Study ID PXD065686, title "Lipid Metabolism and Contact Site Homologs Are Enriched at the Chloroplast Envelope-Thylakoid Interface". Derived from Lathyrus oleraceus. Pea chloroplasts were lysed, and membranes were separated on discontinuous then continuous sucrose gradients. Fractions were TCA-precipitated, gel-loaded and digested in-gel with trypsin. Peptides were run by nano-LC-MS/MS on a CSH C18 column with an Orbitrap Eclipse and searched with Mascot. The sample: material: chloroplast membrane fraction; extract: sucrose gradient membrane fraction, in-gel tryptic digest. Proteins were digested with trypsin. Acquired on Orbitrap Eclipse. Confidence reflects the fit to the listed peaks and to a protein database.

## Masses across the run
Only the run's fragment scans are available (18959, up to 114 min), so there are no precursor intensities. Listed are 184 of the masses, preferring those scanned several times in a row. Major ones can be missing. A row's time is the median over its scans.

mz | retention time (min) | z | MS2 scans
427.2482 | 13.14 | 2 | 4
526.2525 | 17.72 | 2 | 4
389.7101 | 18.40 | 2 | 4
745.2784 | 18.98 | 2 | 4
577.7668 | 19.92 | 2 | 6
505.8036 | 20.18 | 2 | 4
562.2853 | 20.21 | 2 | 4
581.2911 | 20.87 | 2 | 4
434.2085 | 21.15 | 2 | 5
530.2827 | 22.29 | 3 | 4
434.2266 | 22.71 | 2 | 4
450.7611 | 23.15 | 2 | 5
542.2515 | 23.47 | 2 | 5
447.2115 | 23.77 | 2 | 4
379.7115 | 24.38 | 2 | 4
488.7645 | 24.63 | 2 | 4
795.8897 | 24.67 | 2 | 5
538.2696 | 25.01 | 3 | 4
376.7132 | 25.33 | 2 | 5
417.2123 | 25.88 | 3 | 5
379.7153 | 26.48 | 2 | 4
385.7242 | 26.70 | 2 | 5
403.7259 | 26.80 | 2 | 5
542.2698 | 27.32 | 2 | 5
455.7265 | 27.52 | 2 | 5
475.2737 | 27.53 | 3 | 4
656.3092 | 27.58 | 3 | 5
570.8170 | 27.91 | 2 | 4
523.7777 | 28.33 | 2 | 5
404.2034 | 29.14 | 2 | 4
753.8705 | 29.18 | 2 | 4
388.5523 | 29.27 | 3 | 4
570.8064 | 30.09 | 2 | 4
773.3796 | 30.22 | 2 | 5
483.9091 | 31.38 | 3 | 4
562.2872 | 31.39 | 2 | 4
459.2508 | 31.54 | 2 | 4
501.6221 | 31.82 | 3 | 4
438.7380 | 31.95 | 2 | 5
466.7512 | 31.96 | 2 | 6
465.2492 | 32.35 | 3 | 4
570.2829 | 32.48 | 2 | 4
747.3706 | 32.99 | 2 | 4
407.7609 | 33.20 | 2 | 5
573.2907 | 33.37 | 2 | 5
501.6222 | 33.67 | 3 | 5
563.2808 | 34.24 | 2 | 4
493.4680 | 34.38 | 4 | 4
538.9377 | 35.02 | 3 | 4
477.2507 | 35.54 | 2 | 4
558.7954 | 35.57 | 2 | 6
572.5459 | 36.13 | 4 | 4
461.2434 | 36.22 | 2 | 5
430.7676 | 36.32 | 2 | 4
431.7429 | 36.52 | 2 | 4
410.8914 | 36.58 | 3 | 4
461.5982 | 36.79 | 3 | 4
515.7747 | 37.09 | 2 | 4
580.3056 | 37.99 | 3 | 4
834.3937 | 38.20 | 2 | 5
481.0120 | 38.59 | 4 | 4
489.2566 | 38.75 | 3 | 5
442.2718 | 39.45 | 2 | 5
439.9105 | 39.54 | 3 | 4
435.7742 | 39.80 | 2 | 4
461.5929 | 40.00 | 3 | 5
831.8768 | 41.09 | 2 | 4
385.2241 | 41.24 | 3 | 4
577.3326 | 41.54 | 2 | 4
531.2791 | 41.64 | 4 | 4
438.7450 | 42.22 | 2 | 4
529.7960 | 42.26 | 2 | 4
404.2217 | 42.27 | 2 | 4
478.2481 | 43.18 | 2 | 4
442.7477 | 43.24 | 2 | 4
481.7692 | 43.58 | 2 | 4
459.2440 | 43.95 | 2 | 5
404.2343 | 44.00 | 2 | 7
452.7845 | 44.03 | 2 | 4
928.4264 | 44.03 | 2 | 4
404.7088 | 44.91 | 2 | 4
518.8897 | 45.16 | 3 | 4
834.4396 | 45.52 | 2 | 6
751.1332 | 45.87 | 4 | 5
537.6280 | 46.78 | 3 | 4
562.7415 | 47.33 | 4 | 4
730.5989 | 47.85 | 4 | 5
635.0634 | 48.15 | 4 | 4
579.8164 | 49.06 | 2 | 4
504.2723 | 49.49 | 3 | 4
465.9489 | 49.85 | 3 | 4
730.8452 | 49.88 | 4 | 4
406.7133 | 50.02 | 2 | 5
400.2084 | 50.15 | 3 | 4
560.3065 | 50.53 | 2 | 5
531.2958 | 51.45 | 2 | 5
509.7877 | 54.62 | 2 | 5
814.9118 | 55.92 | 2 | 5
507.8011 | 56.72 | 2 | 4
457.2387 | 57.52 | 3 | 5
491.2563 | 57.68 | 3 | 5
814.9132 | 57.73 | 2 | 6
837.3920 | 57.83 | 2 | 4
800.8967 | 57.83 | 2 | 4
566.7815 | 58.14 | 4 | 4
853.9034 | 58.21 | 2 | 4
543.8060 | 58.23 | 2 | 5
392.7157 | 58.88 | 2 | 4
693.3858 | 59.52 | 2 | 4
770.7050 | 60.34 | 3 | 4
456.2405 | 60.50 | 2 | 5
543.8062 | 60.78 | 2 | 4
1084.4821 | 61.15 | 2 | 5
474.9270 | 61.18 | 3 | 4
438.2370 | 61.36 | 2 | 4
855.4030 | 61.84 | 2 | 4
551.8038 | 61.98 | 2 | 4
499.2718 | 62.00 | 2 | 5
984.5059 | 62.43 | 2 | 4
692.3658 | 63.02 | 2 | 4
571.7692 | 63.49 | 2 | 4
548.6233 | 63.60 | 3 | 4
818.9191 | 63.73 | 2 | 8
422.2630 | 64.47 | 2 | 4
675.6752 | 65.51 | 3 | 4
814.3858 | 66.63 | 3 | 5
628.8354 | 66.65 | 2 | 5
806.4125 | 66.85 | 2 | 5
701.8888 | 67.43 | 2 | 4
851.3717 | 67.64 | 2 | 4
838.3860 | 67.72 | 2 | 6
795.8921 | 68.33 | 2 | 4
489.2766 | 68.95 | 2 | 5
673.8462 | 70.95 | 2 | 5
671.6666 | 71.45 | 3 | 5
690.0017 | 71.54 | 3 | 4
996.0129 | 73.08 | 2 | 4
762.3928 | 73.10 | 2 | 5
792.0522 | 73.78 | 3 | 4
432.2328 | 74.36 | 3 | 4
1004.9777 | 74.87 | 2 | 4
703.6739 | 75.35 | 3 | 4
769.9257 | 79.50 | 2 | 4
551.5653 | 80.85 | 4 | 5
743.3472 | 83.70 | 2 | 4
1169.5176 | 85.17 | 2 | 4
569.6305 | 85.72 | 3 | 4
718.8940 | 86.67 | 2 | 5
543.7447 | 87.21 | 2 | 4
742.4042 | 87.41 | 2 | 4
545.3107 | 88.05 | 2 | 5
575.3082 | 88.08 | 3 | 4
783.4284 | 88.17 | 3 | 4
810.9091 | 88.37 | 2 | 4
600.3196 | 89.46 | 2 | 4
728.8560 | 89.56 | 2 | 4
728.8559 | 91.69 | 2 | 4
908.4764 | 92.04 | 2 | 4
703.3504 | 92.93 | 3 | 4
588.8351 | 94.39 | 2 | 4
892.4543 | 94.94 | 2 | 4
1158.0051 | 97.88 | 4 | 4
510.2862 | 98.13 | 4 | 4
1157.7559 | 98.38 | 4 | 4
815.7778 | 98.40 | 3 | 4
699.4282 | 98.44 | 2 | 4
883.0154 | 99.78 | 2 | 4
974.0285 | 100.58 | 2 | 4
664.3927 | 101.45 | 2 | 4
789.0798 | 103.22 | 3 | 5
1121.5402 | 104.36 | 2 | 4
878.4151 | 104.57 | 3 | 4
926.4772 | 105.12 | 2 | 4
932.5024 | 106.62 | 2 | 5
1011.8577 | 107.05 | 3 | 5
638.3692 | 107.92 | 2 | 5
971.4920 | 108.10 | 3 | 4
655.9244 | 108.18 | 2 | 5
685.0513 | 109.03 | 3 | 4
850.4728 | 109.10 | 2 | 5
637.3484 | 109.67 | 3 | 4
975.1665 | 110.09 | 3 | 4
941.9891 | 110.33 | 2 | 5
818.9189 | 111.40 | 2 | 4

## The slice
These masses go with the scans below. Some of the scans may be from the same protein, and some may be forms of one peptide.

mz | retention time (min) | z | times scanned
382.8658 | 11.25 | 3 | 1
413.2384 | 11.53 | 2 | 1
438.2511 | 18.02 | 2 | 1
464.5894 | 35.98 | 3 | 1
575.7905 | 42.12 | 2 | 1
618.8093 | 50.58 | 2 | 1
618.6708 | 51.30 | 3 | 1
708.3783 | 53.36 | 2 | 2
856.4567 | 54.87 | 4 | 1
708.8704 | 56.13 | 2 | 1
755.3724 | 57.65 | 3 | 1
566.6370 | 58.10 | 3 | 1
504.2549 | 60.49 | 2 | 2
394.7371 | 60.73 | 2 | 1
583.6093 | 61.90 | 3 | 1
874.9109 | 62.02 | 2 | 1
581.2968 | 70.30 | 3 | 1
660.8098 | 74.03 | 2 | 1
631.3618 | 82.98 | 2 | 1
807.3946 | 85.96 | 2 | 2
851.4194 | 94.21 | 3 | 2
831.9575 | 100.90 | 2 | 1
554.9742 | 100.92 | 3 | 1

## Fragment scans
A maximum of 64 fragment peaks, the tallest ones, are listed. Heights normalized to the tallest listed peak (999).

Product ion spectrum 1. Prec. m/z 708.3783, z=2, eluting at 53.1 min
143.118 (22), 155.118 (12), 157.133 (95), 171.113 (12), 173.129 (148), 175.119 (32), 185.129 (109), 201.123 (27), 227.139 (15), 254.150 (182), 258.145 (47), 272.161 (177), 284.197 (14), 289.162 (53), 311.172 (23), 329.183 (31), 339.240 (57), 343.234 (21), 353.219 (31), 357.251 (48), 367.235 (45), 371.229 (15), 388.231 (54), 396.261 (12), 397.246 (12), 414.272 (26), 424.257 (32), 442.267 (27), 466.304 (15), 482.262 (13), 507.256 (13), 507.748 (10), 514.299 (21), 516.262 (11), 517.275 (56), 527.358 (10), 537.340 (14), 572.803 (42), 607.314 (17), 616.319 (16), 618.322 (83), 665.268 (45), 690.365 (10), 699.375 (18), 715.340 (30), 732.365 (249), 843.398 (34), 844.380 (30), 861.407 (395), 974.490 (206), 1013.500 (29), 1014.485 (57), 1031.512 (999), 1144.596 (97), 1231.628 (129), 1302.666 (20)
Annotation: y1 (175.119), y2 (289.162), y3 (388.231), y4 (517.275), y5 (618.322), y6 (732.365), y7 (861.407), y8 (974.490), y9 (1031.512), y9^2 (516.262), y10 (1144.596), y10^2 (572.803), y11 (1231.628), y11^2 (616.319), y12 (1302.666), b2 (185.129), b3 (272.161), b5 (442.267), y6-NH3 (715.340), y7-H2O (843.398), y7-NH3 (844.380), y9-H2O (1013.500), y9-NH3 (1014.485), y9-H2O^2 (507.256), y9-NH3^2 (507.748), y11-H2O^2 (607.314), b3-H2O (254.150), b4-H2O (367.235), b5-H2O (424.257), b6-H2O (537.340), a2 (157.133), a5 (414.272), prec-H2O^2 (699.375), int. IG-CO (143.118), int. IG (171.113), int. SI-CO (173.129), int. SI (201.123), int. SIG (258.145), int. IGL (284.197), int. ASIG (329.183), int. SIGL (371.229)
Putative peptide: LASIGLENTEVNR
ID confidence: very strong
Other possibilities: none
Protein: Fructose-bisphosphate aldolase 1, chloroplastic (Q01516)

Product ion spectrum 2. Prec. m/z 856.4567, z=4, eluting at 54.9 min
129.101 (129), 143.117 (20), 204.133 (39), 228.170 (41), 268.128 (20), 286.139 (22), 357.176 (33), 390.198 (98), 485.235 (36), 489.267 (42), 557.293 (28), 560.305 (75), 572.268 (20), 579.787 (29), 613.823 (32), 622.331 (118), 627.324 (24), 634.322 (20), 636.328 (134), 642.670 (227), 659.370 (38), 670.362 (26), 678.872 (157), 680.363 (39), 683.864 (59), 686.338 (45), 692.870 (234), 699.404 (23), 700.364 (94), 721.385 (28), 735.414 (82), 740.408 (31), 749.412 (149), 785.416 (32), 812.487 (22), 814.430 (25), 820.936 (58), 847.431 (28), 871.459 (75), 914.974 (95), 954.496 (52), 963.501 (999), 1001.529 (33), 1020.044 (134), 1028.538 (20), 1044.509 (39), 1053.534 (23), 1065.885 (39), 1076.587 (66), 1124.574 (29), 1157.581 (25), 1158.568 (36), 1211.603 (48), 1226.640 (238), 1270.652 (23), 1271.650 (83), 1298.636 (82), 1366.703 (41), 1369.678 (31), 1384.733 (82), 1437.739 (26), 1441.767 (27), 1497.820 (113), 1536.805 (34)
Annotation: y2 (204.133), y4 (390.198), y5 (489.267), y6 (560.305), y7 (659.370), y11 (1001.529), y13 (1226.640), y13^2 (613.823), y15 (1441.767), y15^2 (721.385), y16^2 (785.416), y17^2 (820.936), y18^2 (871.459), y19^2 (914.974), y20^2 (963.501), y20^3 (642.670), y21^2 (1020.044), y21^3 (680.363), y22^2 (1076.587), y32^3 (1065.885), b2 (228.170), b5 (557.293), b6 (686.338), b7 (814.430), b11 (1158.568), b11^2 (579.787), b12 (1271.650), b12^2 (636.328), b13 (1384.733), b13^2 (692.870), b14 (1497.820), b14^2 (749.412), y1-H2O (129.101), y20-H2O^2 (954.496), b12-H2O^2 (627.324), b13-H2O^2 (683.864), b14-H2O^2 (740.408), b31-H2O^2 (1536.805), int. PST-H2O (268.128), int. PST (286.139), int. EGGI (357.176), int. PSTAQ (485.235), int. PSTAQS (572.268)
Putative peptide: VKEAEEKTEGGILLPSTAQSKPQGGEVVAVGEGK
ID confidence: very strong
Other possibilities: none
Protein: 20 kDa chaperonin, chloroplastic (KIW84_013778, A0A9D5GY82)

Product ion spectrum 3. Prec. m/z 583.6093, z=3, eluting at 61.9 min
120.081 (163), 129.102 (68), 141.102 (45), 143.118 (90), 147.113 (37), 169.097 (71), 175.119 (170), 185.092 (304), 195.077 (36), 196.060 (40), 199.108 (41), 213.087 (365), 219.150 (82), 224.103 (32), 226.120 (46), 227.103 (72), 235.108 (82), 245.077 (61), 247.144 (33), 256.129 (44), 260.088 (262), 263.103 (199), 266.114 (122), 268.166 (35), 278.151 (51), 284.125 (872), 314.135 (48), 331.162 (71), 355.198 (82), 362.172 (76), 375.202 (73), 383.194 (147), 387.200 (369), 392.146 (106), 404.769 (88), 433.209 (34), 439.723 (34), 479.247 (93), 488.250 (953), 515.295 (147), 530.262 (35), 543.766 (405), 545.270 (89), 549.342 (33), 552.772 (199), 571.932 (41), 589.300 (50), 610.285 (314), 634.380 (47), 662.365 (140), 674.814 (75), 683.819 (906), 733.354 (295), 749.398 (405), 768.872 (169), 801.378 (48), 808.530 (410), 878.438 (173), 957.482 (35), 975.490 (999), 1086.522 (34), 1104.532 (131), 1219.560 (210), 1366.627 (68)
Annotation: y1 (175.119), y3 (387.200), y4 (515.295), y5 (662.365), y6 (749.398), y6^2 (375.202), y7 (878.438), y7^2 (439.723), y8 (975.490), y8^2 (488.250), y9 (1104.532), y9^2 (552.772), y10 (1219.560), y10^2 (610.285), y11 (1366.627), y11^2 (683.819), y12^2 (733.354), y13^2 (768.872), y14^3 (545.270), b2 (213.087), b3 (284.125), b4 (383.194), b5 (530.262), y8-H2O (957.482), y8-H2O^2 (479.247), y9-H2O (1086.522), y9-H2O^2 (543.766), y11-H2O^2 (674.814), b2-H2O (195.077), b3-H2O (266.114), a2 (185.092), a3 (256.129), a4 (355.198), int. PA-CO (141.102), int. PA (169.097), int. EP-CO (199.108), int. VF-CO (219.150), int. EP (227.103), int. SF (235.108), int. DE (245.077), int. VF (247.144), int. FD (263.103), int. PAV (268.166), int. PES (314.135), int. VFD (362.172), int. FDE (392.146), int. AVFD (433.209), int. PESFK (589.300), Imm-F (120.081)
Putative peptide: DPAVFDEPESFKPDR
ID confidence: very strong
Other possibilities: none
Protein: Uncharacterized protein (KIW84_057316, A0A9D5ANP0)

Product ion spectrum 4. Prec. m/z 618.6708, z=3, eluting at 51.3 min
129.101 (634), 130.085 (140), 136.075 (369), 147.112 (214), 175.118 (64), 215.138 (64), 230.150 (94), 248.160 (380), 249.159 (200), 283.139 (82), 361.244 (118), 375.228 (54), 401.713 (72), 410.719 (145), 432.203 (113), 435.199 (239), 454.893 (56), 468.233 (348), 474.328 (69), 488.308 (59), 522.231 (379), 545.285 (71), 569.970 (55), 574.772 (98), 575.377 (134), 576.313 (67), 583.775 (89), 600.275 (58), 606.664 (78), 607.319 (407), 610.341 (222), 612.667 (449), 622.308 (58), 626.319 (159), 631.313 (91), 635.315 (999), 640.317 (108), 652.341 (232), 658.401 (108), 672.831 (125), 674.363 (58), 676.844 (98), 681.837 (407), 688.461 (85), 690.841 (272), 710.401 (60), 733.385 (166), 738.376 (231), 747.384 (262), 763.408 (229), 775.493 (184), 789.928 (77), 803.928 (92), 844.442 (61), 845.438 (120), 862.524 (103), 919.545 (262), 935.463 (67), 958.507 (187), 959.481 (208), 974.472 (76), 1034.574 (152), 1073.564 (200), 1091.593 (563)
Annotation: y1 (147.112), y2 (248.160), y3 (361.244), y4 (474.328), y5 (575.377), y6 (688.461), y7 (775.493), y8 (862.524), y9 (919.545), y10 (1034.574), y11 (1091.593), y14^2 (710.401), b3 (435.199), b4 (522.231), b5 (635.315), b6 (763.408), b7^2 (410.719), b8 (935.463), b8^2 (468.233), b11^2 (583.775), b12^2 (640.317), b13^2 (690.841), b14^2 (747.384), b15^2 (803.928), y1-H2O (129.101), y1-NH3 (130.085), y2-H2O (230.150), b7-H2O^2 (401.713), b9-H2O (974.472), b11-H2O^2 (574.772), b12-H2O^2 (631.313), b13-H2O^2 (681.837), b14-H2O^2 (738.376), b16-H2O^2 (845.438), a5 (607.319), prec-H2O^3 (612.667), int. IT (215.138), Imm-Y (136.075)
Putative peptide: RYDSIKGDGSSITLLTK
ID confidence: very strong
Other possibilities: none
Protein: Uncharacterized protein (KIW84_057316, A0A9D5ANP0)

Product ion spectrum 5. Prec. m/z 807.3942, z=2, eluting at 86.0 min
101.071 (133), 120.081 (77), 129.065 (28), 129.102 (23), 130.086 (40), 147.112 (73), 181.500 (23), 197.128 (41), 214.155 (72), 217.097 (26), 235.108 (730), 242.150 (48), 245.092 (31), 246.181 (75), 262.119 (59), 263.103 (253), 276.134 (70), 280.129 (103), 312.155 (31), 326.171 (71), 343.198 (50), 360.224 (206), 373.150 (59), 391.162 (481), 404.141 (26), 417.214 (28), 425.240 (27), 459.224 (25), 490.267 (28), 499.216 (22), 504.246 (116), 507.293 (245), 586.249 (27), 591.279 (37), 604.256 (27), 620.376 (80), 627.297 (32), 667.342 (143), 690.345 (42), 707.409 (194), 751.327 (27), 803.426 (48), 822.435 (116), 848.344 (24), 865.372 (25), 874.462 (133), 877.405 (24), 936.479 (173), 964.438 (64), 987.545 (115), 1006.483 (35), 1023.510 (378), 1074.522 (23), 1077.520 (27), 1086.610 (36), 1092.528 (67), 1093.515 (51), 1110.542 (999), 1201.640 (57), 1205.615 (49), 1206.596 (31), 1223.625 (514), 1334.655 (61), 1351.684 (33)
Annotation: y1 (147.112), y2 (246.181), y3 (360.224), y4 (507.293), y5 (620.376), y6 (707.409), y7 (822.435), y8 (936.479), y9 (1023.510), y10 (1110.542), y11 (1223.625), y12 (1351.684), b2 (263.103), b3 (391.162), b4 (504.246), b5 (591.279), y1-H2O (129.102), y1-NH3 (130.086), y3-NH3 (343.198), y4-NH3 (490.267), y9-NH3 (1006.483), y10-H2O (1092.528), y10-NH3 (1093.515), y11-H2O (1205.615), y11-NH3 (1206.596), y12-NH3 (1334.655), y12-H2O^2 (667.342), b2-H2O (245.092), b3-H2O (373.150), a2 (235.108), int. QL-CO (214.155), int. QL (242.150), int. FN (262.119), int. FQ (276.134), int. SSND (404.141), Imm-Q (101.071), Imm-F (120.081)
Putative peptide: DFQLSSNDSLFNVK
ID confidence: very strong
Other possibilities: none
Protein: Uncharacterized protein (KIW84_057316, A0A9D5ANP0)
Apparently also in the isolation window: DSPLDVIAINDTGGVK, charge 2, m/z 807.42; its peaks: b6 (627.297), y7 (690.345), y8 (803.426), y9 (874.462), y10 (987.545), y11 (1086.610), y12 (1201.640)

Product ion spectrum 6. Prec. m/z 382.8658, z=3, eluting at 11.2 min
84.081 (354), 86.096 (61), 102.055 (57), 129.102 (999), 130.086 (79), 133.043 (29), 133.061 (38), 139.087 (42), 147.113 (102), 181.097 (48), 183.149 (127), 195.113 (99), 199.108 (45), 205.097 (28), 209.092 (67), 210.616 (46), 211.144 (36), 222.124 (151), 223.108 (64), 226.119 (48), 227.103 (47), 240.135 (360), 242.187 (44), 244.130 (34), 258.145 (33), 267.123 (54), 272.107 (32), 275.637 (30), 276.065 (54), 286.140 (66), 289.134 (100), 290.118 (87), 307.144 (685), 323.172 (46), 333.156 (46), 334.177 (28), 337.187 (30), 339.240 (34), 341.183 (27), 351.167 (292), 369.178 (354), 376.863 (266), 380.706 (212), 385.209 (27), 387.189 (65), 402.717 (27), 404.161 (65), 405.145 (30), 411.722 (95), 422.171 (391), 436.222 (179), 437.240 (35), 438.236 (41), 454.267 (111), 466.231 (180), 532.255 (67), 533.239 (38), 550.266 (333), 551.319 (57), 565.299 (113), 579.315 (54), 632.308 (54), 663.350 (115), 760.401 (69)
Annotation: y1 (147.113), y2 (307.144), y3 (422.171), y4 (550.266), y4^2 (275.637), y5 (663.350), y6 (760.401), y6^2 (380.706), b2 (258.145), b3 (387.189), y1-H2O (129.102), y1-NH3 (130.086), y2-H2O (289.134), y2-NH3 (290.118), y3-H2O (404.161), y3-NH3 (405.145), y4-H2O (532.255), y4-NH3 (533.239), y4-NH3^2 (267.123), y5-H2O^2 (323.172), y7-H2O^2 (436.222), b2-H2O (240.135), b3-H2O (369.178), b4-H2O (466.231), b5-H2O (579.315), b7-H2O^2 (411.722), a1 (102.055), prec-H2O^3 (376.863), int. PL-CO (183.149), int. EP-CO (199.108), int. EP-H2O (209.092), int. PL (211.144), int. EP (227.103), int. LK (242.187), int. KD (244.130), int. DC[Carbamidomethyl] (276.065), int. PLK (339.240), int. PLKD (454.267), Imm-K-NH3 (84.081), Imm-L/I (86.096), Imm-C(cam) (133.043)
Putative peptide: EKEPLKDC[Carbamidomethyl]K
ID confidence: very strong
Other possibilities: none
Protein: MPBQ/MBSQ family SAM-binding methyltransferase profile domain-containing protein (KIW84_061622, A0A9D4W4Q2)

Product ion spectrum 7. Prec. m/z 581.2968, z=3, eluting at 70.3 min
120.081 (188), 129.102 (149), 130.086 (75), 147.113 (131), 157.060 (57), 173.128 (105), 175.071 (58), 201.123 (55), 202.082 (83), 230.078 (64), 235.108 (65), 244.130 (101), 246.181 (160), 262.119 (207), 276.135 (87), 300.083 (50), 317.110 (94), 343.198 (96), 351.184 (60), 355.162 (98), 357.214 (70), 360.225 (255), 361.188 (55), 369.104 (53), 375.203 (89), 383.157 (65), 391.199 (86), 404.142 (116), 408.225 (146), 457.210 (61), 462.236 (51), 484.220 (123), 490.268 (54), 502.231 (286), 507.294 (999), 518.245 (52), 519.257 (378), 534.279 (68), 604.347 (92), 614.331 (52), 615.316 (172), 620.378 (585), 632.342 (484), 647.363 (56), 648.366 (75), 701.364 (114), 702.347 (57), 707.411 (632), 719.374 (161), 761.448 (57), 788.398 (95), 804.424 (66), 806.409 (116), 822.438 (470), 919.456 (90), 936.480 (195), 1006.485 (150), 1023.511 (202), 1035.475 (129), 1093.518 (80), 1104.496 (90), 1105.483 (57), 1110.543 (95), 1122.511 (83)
Compared with scan 5, this peptide measures about 128.09 Da heavier. Shared peaks include that scan's y3, y4, y5, y6, y7, y8, y9 and y10. Shifted by that mass: that scan's b2 to 391.199 (b3 here), b3 to 519.257 (b4 here), b4 to 632.342 (b5 here), b5 to 719.374 (b6 here).
Annotation: y1 (147.113), y2 (246.181), y3 (360.225), y4 (507.294), y5 (620.378), y6 (707.411), y7 (822.438), y8 (936.480), y9 (1023.511), y10 (1110.543), b2 (244.130), b3 (391.199), b4 (519.257), b5 (632.342), b6 (719.374), b7 (806.409), b9 (1035.475), b9^2 (518.245), b10 (1122.511), y1-H2O (129.102), y1-NH3 (130.086), y3-NH3 (343.198), y4-NH3 (490.268), y7-H2O (804.424), y8-NH3 (919.456), y9-NH3 (1006.485), y10-NH3 (1093.518), b4-NH3 (502.231), b5-H2O (614.331), b5-NH3 (615.316), b6-H2O (701.364), b6-NH3 (702.347), b6-H2O^2 (351.184), b7-H2O (788.398), b10-H2O (1104.496), b10-NH3 (1105.483), a5 (604.347), int. SS-H2O (157.060), int. LS-CO (173.128), int. SS (175.071), int. LS (201.123), int. SN (202.082), int. ND (230.078), int. FN (262.119), int. FQ (276.135), int. SND (317.110), int. FNV (361.188), int. LFN (375.203), int. SSND (404.142), int. SLFN (462.236), Imm-F (120.081)
Putative peptide: KDFQLSSNDSLFNVK
ID confidence: very strong
Other possibilities: none
Protein: Uncharacterized protein (KIW84_057316, A0A9D5ANP0)

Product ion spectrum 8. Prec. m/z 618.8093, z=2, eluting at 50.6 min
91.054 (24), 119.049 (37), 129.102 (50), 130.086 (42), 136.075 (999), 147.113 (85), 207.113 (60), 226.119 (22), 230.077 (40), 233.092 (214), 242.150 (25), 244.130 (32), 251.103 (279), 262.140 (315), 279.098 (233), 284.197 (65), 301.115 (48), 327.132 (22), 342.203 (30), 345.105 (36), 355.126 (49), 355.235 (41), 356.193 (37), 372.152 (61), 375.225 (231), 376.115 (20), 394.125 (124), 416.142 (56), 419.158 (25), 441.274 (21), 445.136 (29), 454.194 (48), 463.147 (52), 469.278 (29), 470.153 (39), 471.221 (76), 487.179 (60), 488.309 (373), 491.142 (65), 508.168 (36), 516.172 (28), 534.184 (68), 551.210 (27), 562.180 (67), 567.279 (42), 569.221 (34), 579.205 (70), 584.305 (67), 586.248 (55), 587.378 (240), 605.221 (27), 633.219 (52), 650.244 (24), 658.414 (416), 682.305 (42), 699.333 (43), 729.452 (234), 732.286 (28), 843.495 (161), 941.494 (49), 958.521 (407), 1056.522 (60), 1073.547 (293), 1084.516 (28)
Annotation: y1 (147.113), y2 (262.140), y3 (375.225), y4 (488.309), y5 (587.378), y6 (658.414), y7 (729.452), y8 (843.495), y9 (958.521), y10 (1073.547), b2 (279.098), b3 (394.125), b4 (508.168), b5 (579.205), b6 (650.244), y1-H2O (129.102), y1-NH3 (130.086), y2-H2O (244.130), y9-NH3 (941.494), y10-NH3 (1056.522), b3-H2O (376.115), b4-NH3 (491.142), b5-NH3 (562.180), b6-NH3 (633.219), b7-NH3 (732.286), a2 (251.103), a5 (551.210), int. DN (230.077), int. AAV (242.150), int. AVL (284.197), int. DNA (301.115), int. LID (342.203), int. DDN (345.105), int. AAVL (355.235), int. NAAV (356.193), int. DNAA (372.152), int. DDNA (416.142), int. VLID (441.274), Imm-Y (136.075)
Putative peptide: YDDNAAVLIDK
ID confidence: very strong
Other possibilities: none
Protein: Large ribosomal subunit protein uL14c (rpl14, D5MAM6)

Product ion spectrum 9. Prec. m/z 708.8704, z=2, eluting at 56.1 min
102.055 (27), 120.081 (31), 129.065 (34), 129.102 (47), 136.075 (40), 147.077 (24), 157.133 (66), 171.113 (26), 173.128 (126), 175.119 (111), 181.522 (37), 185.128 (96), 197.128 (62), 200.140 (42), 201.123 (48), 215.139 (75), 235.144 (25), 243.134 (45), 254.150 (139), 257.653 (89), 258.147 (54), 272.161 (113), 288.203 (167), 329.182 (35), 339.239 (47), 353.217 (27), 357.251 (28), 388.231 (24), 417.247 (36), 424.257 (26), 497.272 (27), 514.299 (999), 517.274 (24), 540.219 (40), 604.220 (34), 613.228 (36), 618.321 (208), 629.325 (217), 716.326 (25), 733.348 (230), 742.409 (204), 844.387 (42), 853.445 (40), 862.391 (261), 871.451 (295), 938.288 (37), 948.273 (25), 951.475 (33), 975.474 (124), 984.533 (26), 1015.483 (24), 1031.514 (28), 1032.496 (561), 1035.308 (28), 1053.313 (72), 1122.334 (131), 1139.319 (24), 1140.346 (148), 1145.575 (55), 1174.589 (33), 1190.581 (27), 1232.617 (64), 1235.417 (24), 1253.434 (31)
Compared with scan 1, the neutral mass is about 0.98 Da heavier. Recurring here: that scan's b2, b3, y1, y3, y4 and y5. Shifted by that mass: scan 1's y6 to 733.348, y7 to 862.391, y8 to 975.474, y9 to 1032.496, y10 to 1145.575.
Annotation: y1 (175.119), y3 (388.231), y4 (517.274), y5 (618.321), y6 (733.348), y7 (862.391), y8 (975.474), y9 (1032.496), y10 (1145.575), y11 (1232.617), b2 (185.128), b3 (272.161), y6-NH3 (716.326), y7-H2O (844.387), b3-H2O (254.150), b5-H2O (424.257), a2 (157.133), int. SIG (258.147), int. ASIG (329.182), Imm-E (102.055)
Putative peptide: LASIGLEN[Deamidated]TEVNR
ID confidence: very strong
Other possibilities: none
Protein: Fructose-bisphosphate aldolase 1, chloroplastic (Q01516)

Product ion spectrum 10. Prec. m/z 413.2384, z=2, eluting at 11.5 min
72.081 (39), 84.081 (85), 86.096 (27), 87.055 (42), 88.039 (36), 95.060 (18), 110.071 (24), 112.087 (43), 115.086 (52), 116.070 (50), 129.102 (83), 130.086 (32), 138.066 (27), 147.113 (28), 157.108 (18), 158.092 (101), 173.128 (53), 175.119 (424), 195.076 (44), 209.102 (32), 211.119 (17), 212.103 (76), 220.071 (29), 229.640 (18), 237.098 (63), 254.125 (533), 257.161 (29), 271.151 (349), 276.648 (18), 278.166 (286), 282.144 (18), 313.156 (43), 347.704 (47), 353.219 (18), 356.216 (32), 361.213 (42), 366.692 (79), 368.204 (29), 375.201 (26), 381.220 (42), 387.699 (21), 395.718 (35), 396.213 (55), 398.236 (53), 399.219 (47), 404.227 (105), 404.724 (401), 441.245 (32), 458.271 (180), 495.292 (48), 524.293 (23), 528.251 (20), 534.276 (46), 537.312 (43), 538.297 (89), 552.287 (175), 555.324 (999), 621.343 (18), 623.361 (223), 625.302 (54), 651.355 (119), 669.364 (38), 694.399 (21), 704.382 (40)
Annotation: y1 (175.119), y4 (458.271), y4^2 (229.640), y5 (555.324), y5^2 (278.166), y6^2 (356.216), b2 (271.151), b3 (368.204), b5 (552.287), b5^2 (276.648), b6 (651.355), y1-H2O (157.108), y1-NH3 (158.092), y2-NH3 (257.161), y4-NH3 (441.245), y5-H2O (537.312), y5-NH3 (538.297), y6-NH3 (694.399), y6-NH3^2 (347.704), b2-NH3 (254.125), b5-H2O (534.276), a1 (87.055), a5 (524.293), a6 (623.361), prec-NH3^2 (404.724), int. PPS (282.144), Imm-V (72.081), Imm-R-NH3 (112.087)
Putative peptide: NRPPSVR
ID confidence: very strong
Other possibilities: none
Protein: Uncharacterized protein (KIW84_041558, A0A9D4XBU1)

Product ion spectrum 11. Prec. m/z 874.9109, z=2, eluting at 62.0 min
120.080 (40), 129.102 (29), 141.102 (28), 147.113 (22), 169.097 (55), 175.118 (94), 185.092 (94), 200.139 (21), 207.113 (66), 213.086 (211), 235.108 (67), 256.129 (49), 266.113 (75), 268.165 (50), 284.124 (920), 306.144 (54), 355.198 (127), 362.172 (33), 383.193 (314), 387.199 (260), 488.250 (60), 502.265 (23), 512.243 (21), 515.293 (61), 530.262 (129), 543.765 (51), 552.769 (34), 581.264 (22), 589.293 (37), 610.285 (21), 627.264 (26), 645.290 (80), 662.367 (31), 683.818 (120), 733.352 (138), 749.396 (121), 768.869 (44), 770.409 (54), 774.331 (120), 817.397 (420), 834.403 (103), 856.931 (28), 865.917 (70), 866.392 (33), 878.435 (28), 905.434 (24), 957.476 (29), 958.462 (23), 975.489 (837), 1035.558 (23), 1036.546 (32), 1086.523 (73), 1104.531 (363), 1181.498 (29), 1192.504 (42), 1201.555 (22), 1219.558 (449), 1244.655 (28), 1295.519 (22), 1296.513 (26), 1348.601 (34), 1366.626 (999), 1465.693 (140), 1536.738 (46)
Same neutral mass as scan 3, in a different charge state and at about the same time. The peaks in common include that scan's y9, y9^2, y10, y10^2, y11, y11^2, y12^2 and y13^2.
Annotation: y1 (175.118), y3 (387.199), y4 (515.293), y5 (662.367), y6 (749.396), y7 (878.435), y8 (975.489), y8^2 (488.250), y9 (1104.531), y9^2 (552.769), y10 (1219.558), y10^2 (610.285), y11 (1366.626), y11^2 (683.818), y12 (1465.693), y12^2 (733.352), y13 (1536.738), y13^2 (768.869), y14^2 (817.397), b2 (213.086), b3 (284.124), b4 (383.193), b5 (530.262), b6 (645.290), b7 (774.331), y8-H2O (957.476), y8-NH3 (958.462), y9-H2O (1086.523), y9-H2O^2 (543.765), y10-H2O (1201.555), b3-H2O (266.113), a2 (185.092), a3 (256.129), a4 (355.198), a5 (502.265), prec-NH3^2 (866.392), int. PA-CO (141.102), int. PA (169.097), int. SF-CO (207.113), int. SF (235.108), int. PAV (268.165), int. VFD (362.172), Imm-F (120.080)
Putative peptide: DPAVFDEPESFKPDR
ID confidence: very strong
Other possibilities: none
Protein: Uncharacterized protein (KIW84_057316, A0A9D5ANP0)

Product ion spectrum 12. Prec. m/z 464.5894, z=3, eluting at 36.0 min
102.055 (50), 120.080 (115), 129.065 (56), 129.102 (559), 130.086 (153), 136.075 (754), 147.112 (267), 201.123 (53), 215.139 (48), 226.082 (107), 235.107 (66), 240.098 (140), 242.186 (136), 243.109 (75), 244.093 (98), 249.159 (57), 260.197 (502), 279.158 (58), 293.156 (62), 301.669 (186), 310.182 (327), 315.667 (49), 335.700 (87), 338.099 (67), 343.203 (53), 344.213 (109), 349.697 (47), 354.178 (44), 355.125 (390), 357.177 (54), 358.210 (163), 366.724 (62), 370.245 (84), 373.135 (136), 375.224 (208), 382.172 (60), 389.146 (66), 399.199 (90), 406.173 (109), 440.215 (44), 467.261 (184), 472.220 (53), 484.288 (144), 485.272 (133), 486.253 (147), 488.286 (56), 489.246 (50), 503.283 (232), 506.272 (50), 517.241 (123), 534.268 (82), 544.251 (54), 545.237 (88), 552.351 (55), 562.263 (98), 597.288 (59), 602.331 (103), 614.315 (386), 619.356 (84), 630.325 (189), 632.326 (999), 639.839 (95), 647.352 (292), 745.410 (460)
Annotation: y1 (147.112), y2 (260.197), y3 (375.224), y4 (503.283), y5 (632.326), y6 (745.410), y10^2 (639.839), b2 (242.186), b3 (370.245), b4 (484.288), b5 (647.352), y1-H2O (129.102), y1-NH3 (130.086), y4-H2O (485.272), y4-NH3 (486.253), y5-H2O (614.315), b4-NH3 (467.261), b5-NH3 (630.325), b5-NH3^2 (315.667), a5 (619.356), int. QN (243.109), int. QD (244.093), int. EQD-H2O (355.125), int. QDL (357.177), int. EQD (373.135), int. QNY (406.173), int. KQNY (534.268), Imm-E (102.055), Imm-Y (136.075)
Putative peptide: LKQNYLEQDLK
ID confidence: very strong
Other possibilities: none
Protein: Photosynthetic NDH subunit of lumenal location 2 (KIW84_023471, A0A9D4YFL2)

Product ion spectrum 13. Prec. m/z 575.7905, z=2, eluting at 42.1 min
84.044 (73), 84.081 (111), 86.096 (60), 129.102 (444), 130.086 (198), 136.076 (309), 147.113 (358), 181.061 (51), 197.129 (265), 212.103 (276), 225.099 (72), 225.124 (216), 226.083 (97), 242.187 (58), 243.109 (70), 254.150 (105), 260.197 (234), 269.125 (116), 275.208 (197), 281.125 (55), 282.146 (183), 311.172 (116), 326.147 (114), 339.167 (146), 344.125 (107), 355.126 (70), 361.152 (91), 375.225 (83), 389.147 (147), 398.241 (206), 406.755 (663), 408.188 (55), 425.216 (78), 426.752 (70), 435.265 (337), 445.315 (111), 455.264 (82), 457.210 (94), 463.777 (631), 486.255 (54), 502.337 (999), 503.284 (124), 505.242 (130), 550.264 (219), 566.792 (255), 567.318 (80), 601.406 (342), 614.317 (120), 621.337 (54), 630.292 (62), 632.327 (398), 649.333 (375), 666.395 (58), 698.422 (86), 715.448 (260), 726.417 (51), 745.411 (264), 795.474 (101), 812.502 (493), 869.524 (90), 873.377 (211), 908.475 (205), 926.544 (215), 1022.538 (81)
Against scan 12, the neutral mass is about 241.18 Da lighter. The peaks in common include scan 12's y1, y2, y3, y4, y5 and y6. Shifted by that mass: scan 12's b4 to 243.109 (b2 here).
Annotation: y1 (147.113), y2 (260.197), y3 (375.225), y4 (503.284), y5 (632.327), y6 (745.411), y7 (908.475), b2 (243.109), y1-H2O (129.102), y1-NH3 (130.086), y2-H2O (242.187), y4-NH3 (486.255), y5-H2O (614.317), b2-H2O (225.099), b2-NH3 (226.083), b3-NH3 (389.147), b5-H2O (630.292), b7-H2O (873.377), prec-H2O^2 (566.792), Imm-E-H2O (84.044), Imm-K-NH3 (84.081), Imm-L/I (86.096), Imm-Y (136.076)
Putative peptide: QNYLEQDLK
ID confidence: very strong
Other possibilities: none
Protein: Photosynthetic NDH subunit of lumenal location 2 (KIW84_023471, A0A9D4YFL2)

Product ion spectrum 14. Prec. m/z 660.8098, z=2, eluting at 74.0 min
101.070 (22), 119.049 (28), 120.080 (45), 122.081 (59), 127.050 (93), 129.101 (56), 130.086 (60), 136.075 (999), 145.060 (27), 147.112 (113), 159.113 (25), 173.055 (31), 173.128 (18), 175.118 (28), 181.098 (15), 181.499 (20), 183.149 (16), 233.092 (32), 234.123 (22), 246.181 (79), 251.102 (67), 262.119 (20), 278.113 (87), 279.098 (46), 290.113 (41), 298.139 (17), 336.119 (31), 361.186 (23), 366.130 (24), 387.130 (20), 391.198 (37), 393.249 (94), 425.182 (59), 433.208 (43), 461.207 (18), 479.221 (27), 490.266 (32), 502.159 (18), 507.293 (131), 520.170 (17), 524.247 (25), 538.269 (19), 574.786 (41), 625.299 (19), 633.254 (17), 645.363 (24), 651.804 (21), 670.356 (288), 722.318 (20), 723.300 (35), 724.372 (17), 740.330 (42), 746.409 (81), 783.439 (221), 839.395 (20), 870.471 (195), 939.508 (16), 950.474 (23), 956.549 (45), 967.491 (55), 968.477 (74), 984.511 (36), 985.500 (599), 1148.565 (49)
Annotation: y1 (147.112), y2 (246.181), y3 (393.249), y4 (507.293), y5 (670.356), y6 (783.439), y7 (870.471), y8 (985.500), y9 (1148.565), y9^2 (574.786), b2 (173.055), b3 (336.119), y1-H2O (129.101), y1-NH3 (130.086), y4-NH3 (490.266), y8-H2O (967.491), y8-NH3 (968.477), b5-H2O (520.170), b6-H2O (633.254), a2 (145.060), prec-H2O^2 (651.804), int. NF-CO (234.123), int. DY-CO (251.102), int. NF (262.119), int. YN (278.113), int. DY (279.098), int. NFV (361.186), int. YN[Deamidated]S (366.130), int. LYN (391.198), int. YNF (425.182), int. YNFV (524.247), int. LYNF (538.269), Imm-F (120.080), Imm-Y (136.075)
Putative peptide: GDYN[Deamidated]SLYNFVK
ID confidence: very strong
Other possibilities: none
Protein: Uncharacterized protein (KIW84_057316, A0A9D5ANP0)

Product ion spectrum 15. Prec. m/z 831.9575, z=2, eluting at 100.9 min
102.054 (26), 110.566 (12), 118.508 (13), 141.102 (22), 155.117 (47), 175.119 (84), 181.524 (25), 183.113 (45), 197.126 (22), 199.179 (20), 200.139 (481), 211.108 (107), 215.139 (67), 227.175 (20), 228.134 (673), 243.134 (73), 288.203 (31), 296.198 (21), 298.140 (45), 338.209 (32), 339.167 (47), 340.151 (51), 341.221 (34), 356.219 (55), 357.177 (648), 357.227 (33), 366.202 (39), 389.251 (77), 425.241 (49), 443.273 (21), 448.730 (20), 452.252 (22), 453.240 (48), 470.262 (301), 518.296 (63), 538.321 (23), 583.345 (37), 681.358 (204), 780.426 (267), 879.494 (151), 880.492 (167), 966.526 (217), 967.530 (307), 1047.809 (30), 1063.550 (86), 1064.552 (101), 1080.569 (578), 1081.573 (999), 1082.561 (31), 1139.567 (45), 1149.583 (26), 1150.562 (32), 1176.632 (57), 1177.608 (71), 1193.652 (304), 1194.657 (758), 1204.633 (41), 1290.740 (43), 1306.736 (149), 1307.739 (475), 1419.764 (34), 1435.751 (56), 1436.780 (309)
Annotation: y1 (175.119), y2 (288.203), y3 (389.251), y4 (518.296), y5 (681.358), y6 (780.426), y7 (879.494), y8 (966.526), y9 (1080.569), y10 (1193.652), y11 (1306.736), b2 (228.134), b3 (357.177), b4 (470.262), b5 (583.345), y9-NH3 (1063.550), y10-NH3 (1176.632), b2-NH3 (211.108), b3-H2O (339.167), b3-NH3 (340.151), b4-H2O (452.252), a2 (200.139), int. TL-H2O (197.126), int. LI-CO (199.179), int. TL (215.139), int. LI (227.175), int. LE (243.134), int. LEL-H2O (338.209), int. LIN (341.221), int. LEL (356.219), Imm-E (102.054), y7+i (880.492), y9-NH3+i (1064.552)
Putative peptide: NLELINSVVYETLR
ID confidence: very strong
Other possibilities: none
Protein: Uncharacterized protein (KIW84_057316, A0A9D5ANP0)

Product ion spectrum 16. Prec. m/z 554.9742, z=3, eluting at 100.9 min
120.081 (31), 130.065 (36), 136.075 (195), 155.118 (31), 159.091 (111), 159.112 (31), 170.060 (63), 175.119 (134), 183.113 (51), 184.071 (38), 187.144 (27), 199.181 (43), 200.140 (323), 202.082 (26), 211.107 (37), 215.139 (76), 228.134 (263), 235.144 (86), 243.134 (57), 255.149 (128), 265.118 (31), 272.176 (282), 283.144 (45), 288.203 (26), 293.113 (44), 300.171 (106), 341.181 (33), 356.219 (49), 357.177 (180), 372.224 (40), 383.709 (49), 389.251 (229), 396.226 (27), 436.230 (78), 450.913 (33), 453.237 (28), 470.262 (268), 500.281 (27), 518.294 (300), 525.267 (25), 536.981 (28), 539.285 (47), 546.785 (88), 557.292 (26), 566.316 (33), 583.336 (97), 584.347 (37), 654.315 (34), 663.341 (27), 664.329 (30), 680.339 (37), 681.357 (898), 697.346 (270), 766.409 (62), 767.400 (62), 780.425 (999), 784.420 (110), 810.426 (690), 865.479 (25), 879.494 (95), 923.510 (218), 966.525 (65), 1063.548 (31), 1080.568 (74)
The same neutral mass as scan 15, at another charge and at about the same time. The peaks in common include scan 15's y2, y3, y4, y5, y6, y7, y8 and y9.
Annotation: y1 (175.119), y2 (288.203), y3 (389.251), y4 (518.294), y5 (681.357), y5^2 (341.181), y6 (780.425), y7 (879.494), y8 (966.525), y9 (1080.568), b2 (228.134), b3 (357.177), b4 (470.262), b7 (784.420), y3-NH3 (372.224), y4-H2O (500.281), y5-H2O (663.341), y5-NH3 (664.329), y9-NH3 (1063.548), b2-NH3 (211.107), b4-NH3 (453.237), b5-NH3 (566.316), b7-H2O (766.409), b7-NH3 (767.400), b8-H2O (865.479), a2 (200.140), int. NS-H2O (184.071), int. TL-CO (187.144), int. NS (202.082), int. TL (215.139), int. LE (243.134), int. YE-CO (265.118), int. YE (293.113), int. LEL (356.219), Imm-Y (136.075)
Putative peptide: NLELINSVVYETLR
ID confidence: very strong
Other possibilities: none
Protein: Uncharacterized protein (KIW84_057316, A0A9D5ANP0)
Apparently also in the isolation window: WLLNFGGFR, charge 2, m/z 555.30; its peaks: b2 (300.171), y4 (436.230), y6 (697.346), y7 (810.426), y8 (923.510)

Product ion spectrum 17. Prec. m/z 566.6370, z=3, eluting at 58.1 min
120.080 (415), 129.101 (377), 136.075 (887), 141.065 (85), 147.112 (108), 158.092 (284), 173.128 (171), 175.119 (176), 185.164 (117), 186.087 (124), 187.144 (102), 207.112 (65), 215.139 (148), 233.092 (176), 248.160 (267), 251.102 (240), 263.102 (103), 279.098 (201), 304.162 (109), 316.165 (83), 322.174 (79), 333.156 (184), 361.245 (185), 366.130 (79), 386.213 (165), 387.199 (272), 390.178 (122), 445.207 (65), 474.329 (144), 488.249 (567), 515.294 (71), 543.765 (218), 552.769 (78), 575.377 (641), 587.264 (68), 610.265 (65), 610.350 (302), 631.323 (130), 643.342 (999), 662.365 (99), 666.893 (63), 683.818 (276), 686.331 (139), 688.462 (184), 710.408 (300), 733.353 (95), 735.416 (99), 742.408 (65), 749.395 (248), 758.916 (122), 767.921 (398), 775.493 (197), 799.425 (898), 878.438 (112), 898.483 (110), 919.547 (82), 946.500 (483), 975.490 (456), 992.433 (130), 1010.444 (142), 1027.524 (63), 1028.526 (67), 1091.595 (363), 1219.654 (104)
Against scan 4, this peptide measures about 156.10 Da lighter. Shared peaks include scan 4's y3, y4, y5, y6, y7, y9, y11 and y14^2. Shifted by that mass: scan 4's b3 to 279.098 (b2 here), b4 to 366.130 (b3 here).
Annotation: y1 (147.112), y2 (248.160), y3 (361.245), y4 (474.329), y5 (575.377), y6 (688.462), y7 (775.493), y9 (919.547), y11 (1091.595), y12^2 (610.350), y13^2 (666.893), y14^2 (710.408), y15^2 (767.921), b2 (279.098), b3 (366.130), b5^2 (304.162), b10 (1010.444), y1-H2O (129.101), y15-H2O^2 (758.916), b10-H2O (992.433), a2 (251.102), Imm-Y (136.075)
Putative peptide: YDSIKGDGSSITLLTK
ID confidence: very strong
Other possibilities: none
Protein: Uncharacterized protein (KIW84_057316, A0A9D5ANP0)
Apparently also in the isolation window: LVM[Oxidation]RDPAVFDEPESFKPDR, charge 4, m/z 566.78; its peaks: y1 (175.119), y3 (387.199), y4 (515.294), b5 (631.323), y5 (662.365), y6 (749.395), y7 (878.438), b8 (898.483), y8 (975.490)

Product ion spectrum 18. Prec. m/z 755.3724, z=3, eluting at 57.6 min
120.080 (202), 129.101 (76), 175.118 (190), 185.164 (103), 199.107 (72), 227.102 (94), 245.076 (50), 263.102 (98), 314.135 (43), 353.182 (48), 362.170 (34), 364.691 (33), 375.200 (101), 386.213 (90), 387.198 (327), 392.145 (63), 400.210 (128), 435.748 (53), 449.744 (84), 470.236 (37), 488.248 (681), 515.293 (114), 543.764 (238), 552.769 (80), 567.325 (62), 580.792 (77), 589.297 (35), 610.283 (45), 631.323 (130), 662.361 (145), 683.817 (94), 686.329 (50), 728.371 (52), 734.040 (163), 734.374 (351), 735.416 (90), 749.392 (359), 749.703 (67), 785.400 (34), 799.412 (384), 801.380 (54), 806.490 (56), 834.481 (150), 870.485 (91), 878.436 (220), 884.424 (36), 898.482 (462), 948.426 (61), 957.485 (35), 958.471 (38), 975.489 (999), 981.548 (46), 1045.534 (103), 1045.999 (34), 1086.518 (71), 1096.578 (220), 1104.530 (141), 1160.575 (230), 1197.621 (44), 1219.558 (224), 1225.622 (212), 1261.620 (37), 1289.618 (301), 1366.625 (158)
Relative to scan 11, the neutral mass is about 515.29 Da heavier. The peaks in common include that scan's y8, y8^2, y9, y9^2, y10, y10^2, y11 and y11^2. Shifted by that mass: that scan's b2 to 728.371 (b6 here), b3 to 799.412 (b7 here), b4 to 898.482 (b8 here), b6 to 1160.575 (b10 here), b7 to 1289.618 (b11 here).
Annotation: y1 (175.118), y3 (387.198), y4 (515.293), y5 (662.361), y6 (749.392), y6^2 (375.200), y7 (878.436), y8 (975.489), y8^2 (488.248), y9 (1104.530), y9^2 (552.769), y10 (1219.558), y10^2 (610.283), y11 (1366.625), y11^2 (683.817), b5 (631.323), b6 (728.371), b6^2 (364.691), b7 (799.412), b7^2 (400.210), b8 (898.482), b8^2 (449.744), b10 (1160.575), b10^2 (580.792), b11 (1289.618), y8-H2O (957.485), y9-H2O (1086.518), y9-H2O^2 (543.764), b5-CH4SO (567.325), b7-CH4SO (735.416), b8-CH4SO (834.481), b9-CH4SO (981.548), b10-CH4SO (1096.578), b11-CH4SO (1225.622), a2 (185.164), a8 (870.485), a11 (1261.620), prec-CH4SO^3 (734.040), int. EP-CO (199.107), int. EP (227.102), int. DE (245.076), int. FD (263.102), int. PES (314.135), int. VFD (362.170), int. FDE (392.145), int. PESFK (589.297), Imm-F (120.080), prec-CH4SO^3+i (734.374)
Putative peptide: LVM[Oxidation]RDPAVFDEPESFKPDR
ID confidence: very strong
Other possibilities: none
Protein: Uncharacterized protein (KIW84_057316, A0A9D5ANP0)

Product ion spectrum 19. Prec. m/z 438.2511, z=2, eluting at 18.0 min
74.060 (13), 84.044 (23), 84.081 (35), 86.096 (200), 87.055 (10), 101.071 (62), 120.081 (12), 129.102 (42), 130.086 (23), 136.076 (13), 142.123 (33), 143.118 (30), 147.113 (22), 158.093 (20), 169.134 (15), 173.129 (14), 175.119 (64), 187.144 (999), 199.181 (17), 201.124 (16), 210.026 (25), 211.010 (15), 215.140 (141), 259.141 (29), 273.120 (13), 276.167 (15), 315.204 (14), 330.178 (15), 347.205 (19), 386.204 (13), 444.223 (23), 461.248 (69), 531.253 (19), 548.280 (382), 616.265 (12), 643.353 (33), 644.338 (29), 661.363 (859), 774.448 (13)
Annotation: y1 (175.119), y2 (276.167), y3 (347.205), y4 (461.248), y5 (548.280), y6 (661.363), y7 (774.448), b2 (215.140), y1-NH3 (158.093), y2-NH3 (259.141), y3-NH3 (330.178), y4-NH3 (444.223), y5-NH3 (531.253), y6-H2O (643.353), y6-NH3 (644.338), a1 (74.060), a2 (187.144), int. IS-CO (173.129), int. IS (201.124), int. SNA (273.120), int. ISNA (386.204), Imm-L/I (86.096), Imm-N (87.055)
Putative peptide: TIISNATR
ID confidence: very strong
Other possibilities: none
Protein: prolycopene isomerase (KIW84_062501, A0A9D4W8L5)

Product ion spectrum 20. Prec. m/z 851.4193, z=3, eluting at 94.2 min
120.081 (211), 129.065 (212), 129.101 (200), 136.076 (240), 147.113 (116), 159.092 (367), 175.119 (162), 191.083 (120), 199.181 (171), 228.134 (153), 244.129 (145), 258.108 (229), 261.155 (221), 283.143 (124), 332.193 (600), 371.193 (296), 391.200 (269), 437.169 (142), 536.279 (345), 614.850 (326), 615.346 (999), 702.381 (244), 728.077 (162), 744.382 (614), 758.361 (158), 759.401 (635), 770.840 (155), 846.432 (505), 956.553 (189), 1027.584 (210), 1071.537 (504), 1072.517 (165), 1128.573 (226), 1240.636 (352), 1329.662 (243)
Annotation: y1 (147.113), y2 (261.155), y3 (332.193), y6 (615.346), y7 (702.381), y8 (759.401), y9 (846.432), y11 (1071.537), y11^2 (536.279), y12 (1128.573), y14 (1329.662), y15^2 (758.361), b2 (129.065), b3 (258.108), b4 (371.193), y1-H2O (129.101), y2-NH3 (244.129), int. LN (228.134), int. LNY (391.200), Imm-Y (136.076), Imm-W (159.092)
Putative peptide: GAELLNYLYWSNGPQSGSPSVANK
ID confidence: very strong
Other possibilities: none
Protein: Uncharacterized protein (KIW84_057316, A0A9D5ANP0)

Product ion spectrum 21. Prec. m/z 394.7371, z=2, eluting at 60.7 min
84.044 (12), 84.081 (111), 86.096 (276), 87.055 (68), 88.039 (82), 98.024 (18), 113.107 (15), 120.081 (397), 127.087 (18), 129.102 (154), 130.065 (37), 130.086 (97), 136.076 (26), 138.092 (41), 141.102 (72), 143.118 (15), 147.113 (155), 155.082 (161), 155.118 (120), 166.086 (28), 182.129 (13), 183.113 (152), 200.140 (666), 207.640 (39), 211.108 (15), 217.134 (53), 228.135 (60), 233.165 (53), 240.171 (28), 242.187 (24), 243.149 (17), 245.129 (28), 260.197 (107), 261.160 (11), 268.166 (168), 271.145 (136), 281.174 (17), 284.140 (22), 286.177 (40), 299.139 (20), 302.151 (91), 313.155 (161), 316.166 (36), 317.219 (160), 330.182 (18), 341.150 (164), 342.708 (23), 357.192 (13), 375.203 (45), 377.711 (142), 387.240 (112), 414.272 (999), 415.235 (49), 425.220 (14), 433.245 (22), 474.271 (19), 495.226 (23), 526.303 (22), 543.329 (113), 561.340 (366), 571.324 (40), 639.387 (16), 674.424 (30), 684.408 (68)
Annotation: y1 (147.113), y2 (260.197), y3 (317.219), y4 (414.272), y4^2 (207.640), y5 (561.340), y5^2 (281.174), y6 (674.424), b2 (228.135), b3 (375.203), y1-H2O (129.102), y1-NH3 (130.086), y2-H2O (242.187), b2-NH3 (211.108), b3-H2O (357.192), a1 (87.055), a2 (200.140), int. PG-CO (127.087), int. PG (155.082), int. FP-CO (217.134), int. LF-CO (233.165), int. FP (245.129), int. LF (261.160), int. PGL (268.166), int. FPG (302.151), int. LFPG (415.235), Imm-K-NH3 (84.081), Imm-L/I (86.096), Imm-F (120.081)
Putative peptide: NLFPGLK
ID confidence: very strong
Other possibilities: none
Protein: prolycopene isomerase (KIW84_062501, A0A9D4W8L5)

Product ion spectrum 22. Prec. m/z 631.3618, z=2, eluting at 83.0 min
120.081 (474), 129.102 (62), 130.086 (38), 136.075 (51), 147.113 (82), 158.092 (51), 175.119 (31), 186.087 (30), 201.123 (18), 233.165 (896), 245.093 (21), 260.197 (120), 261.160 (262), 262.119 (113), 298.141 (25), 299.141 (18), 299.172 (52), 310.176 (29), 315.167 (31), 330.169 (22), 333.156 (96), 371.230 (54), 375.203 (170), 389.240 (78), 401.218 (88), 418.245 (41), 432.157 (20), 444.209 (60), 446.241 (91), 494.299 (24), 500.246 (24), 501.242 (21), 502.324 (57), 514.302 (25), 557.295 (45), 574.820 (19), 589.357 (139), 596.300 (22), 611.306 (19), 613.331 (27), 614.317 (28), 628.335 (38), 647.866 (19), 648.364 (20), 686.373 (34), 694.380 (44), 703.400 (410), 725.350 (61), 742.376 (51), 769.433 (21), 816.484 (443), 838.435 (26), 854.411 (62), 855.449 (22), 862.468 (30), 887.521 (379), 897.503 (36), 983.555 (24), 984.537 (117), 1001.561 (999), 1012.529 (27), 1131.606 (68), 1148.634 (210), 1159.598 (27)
Annotation: y1 (147.113), y2 (260.197), y3 (389.240), y4 (502.324), y5 (589.357), y6 (703.400), y7 (816.484), y8 (887.521), y9 (1001.561), y10 (1148.634), y10^2 (574.820), b2 (261.160), b3 (375.203), b4 (446.241), y1-H2O (129.102), y1-NH3 (130.086), y3-H2O (371.230), y6-NH3 (686.373), y9-H2O (983.555), y9-NH3 (984.537), y10-NH3 (1131.606), a2 (233.165), a4 (418.245), int. NA-CO (158.092), int. NA (186.087), int. SL (201.123), int. FN (262.119), int. NAL (299.172), int. LNS (315.167), int. SLE (330.169), int. FNA (333.156), int. NSLE (444.209), Imm-F (120.081)
Putative peptide: IFNALNSLELK
ID confidence: very strong
Other possibilities: none
Protein: prolycopene isomerase (KIW84_062501, A0A9D4W8L5)

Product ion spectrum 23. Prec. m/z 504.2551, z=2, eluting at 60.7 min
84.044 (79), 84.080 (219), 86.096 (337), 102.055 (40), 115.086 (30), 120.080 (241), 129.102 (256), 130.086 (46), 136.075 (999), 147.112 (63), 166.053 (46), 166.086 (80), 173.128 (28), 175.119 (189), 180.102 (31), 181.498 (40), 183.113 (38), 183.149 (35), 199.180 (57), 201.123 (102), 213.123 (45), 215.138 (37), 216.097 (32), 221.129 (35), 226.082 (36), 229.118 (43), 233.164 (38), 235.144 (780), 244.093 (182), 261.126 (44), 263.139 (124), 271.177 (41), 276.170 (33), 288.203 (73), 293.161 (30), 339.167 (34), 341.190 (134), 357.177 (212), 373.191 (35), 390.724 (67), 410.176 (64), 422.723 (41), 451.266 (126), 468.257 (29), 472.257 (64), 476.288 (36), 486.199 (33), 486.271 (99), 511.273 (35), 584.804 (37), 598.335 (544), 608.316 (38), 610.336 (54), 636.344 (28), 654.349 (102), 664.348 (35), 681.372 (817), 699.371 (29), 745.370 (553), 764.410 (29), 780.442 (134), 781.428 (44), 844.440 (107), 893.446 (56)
Annotation: y1 (175.119), y2 (288.203), y3 (451.266), y4 (598.335), y5 (745.370), y5^2 (373.191), y6 (844.440), y6^2 (422.723), b2 (263.139), b3 (410.176), y2-NH3 (271.177), y5-CH4SO (681.372), y5-CH4SO^2 (341.190), y6-CH4SO (780.442), y6-CH4SO^2 (390.724), a2 (235.144), prec-CH4SO^2 (472.257), Imm-L/I (86.096), Imm-F (120.080), Imm-Y (136.075)
Putative peptide: YVM[Oxidation]FYIR
ID confidence: very strong
Other possibilities: none
Protein: Photosynthetic NDH subunit of lumenal location 2 (KIW84_023471, A0A9D4YFL2)

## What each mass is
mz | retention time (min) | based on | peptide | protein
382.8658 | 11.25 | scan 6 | EKEPLKDC[Carbamidomethyl]K | MPBQ/MBSQ family SAM-binding methyltransferase profile domain-containing protein (A0A9D4W4Q2)
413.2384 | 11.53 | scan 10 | NRPPSVR | Uncharacterized protein (A0A9D4XBU1)
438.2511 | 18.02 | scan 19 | TIISNATR | prolycopene isomerase (A0A9D4W8L5)
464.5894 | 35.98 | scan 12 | LKQNYLEQDLK | Photosynthetic NDH subunit of lumenal location 2 (A0A9D4YFL2)
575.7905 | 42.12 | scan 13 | QNYLEQDLK | Photosynthetic NDH subunit of lumenal location 2 (A0A9D4YFL2)
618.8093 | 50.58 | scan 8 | YDDNAAVLIDK | rpl14
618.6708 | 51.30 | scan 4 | RYDSIKGDGSSITLLTK | Uncharacterized protein (A0A9D5ANP0)
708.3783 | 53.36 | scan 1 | LASIGLENTEVNR | Fructose-bisphosphate aldolase 1, chloroplastic (Q01516)
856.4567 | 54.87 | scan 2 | VKEAEEKTEGGILLPSTAQSKPQGGEVVAVGEGK | 20 kDa chaperonin, chloroplastic (A0A9D5GY82)
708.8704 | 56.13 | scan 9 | LASIGLEN[Deamidated]TEVNR | Fructose-bisphosphate aldolase 1, chloroplastic (Q01516)
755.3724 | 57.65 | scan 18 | LVM[Oxidation]RDPAVFDEPESFKPDR | Uncharacterized protein (A0A9D5ANP0)
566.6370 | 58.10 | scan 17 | YDSIKGDGSSITLLTK | Uncharacterized protein (A0A9D5ANP0)
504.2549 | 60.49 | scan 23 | YVM[Oxidation]FYIR | Photosynthetic NDH subunit of lumenal location 2 (A0A9D4YFL2)
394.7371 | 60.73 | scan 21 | NLFPGLK | prolycopene isomerase (A0A9D4W8L5)
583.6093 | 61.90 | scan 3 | DPAVFDEPESFKPDR | Uncharacterized protein (A0A9D5ANP0)
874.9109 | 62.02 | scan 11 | DPAVFDEPESFKPDR | Uncharacterized protein (A0A9D5ANP0)
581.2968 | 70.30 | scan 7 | KDFQLSSNDSLFNVK | Uncharacterized protein (A0A9D5ANP0)
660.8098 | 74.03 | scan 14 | GDYN[Deamidated]SLYNFVK | Uncharacterized protein (A0A9D5ANP0)
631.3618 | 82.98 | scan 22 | IFNALNSLELK | prolycopene isomerase (A0A9D4W8L5)
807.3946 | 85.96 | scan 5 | DFQLSSNDSLFNVK | Uncharacterized protein (A0A9D5ANP0)
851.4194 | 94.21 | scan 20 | GAELLNYLYWSNGPQSGSPSVANK | Uncharacterized protein (A0A9D5ANP0)
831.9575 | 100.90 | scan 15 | NLELINSVVYETLR | Uncharacterized protein (A0A9D5ANP0)
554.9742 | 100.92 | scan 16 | NLELINSVVYETLR | Uncharacterized protein (A0A9D5ANP0)

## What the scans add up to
- Scans 3, 4, 5, 7, 11, 14, 15, 16, 17, 18 and 20: 9 peptides of Uncharacterized protein (KIW84_057316, A0A9D5ANP0). These scans cover residues 267-277, 354-367, 381-395, 406-424, 430-453 and 475-491 of its 493 residues.
- Scans 12, 13 and 23: 3 peptides of Photosynthetic NDH subunit of lumenal location 2 (KIW84_023471, A0A9D4YFL2). These scans cover residues 134-151 of its 210 residues.
- Scans 19, 21 and 22: 3 peptides of prolycopene isomerase (KIW84_062501, A0A9D4W8L5). These scans cover residues 241-251, 386-393 and 517-523 of its 627 residues.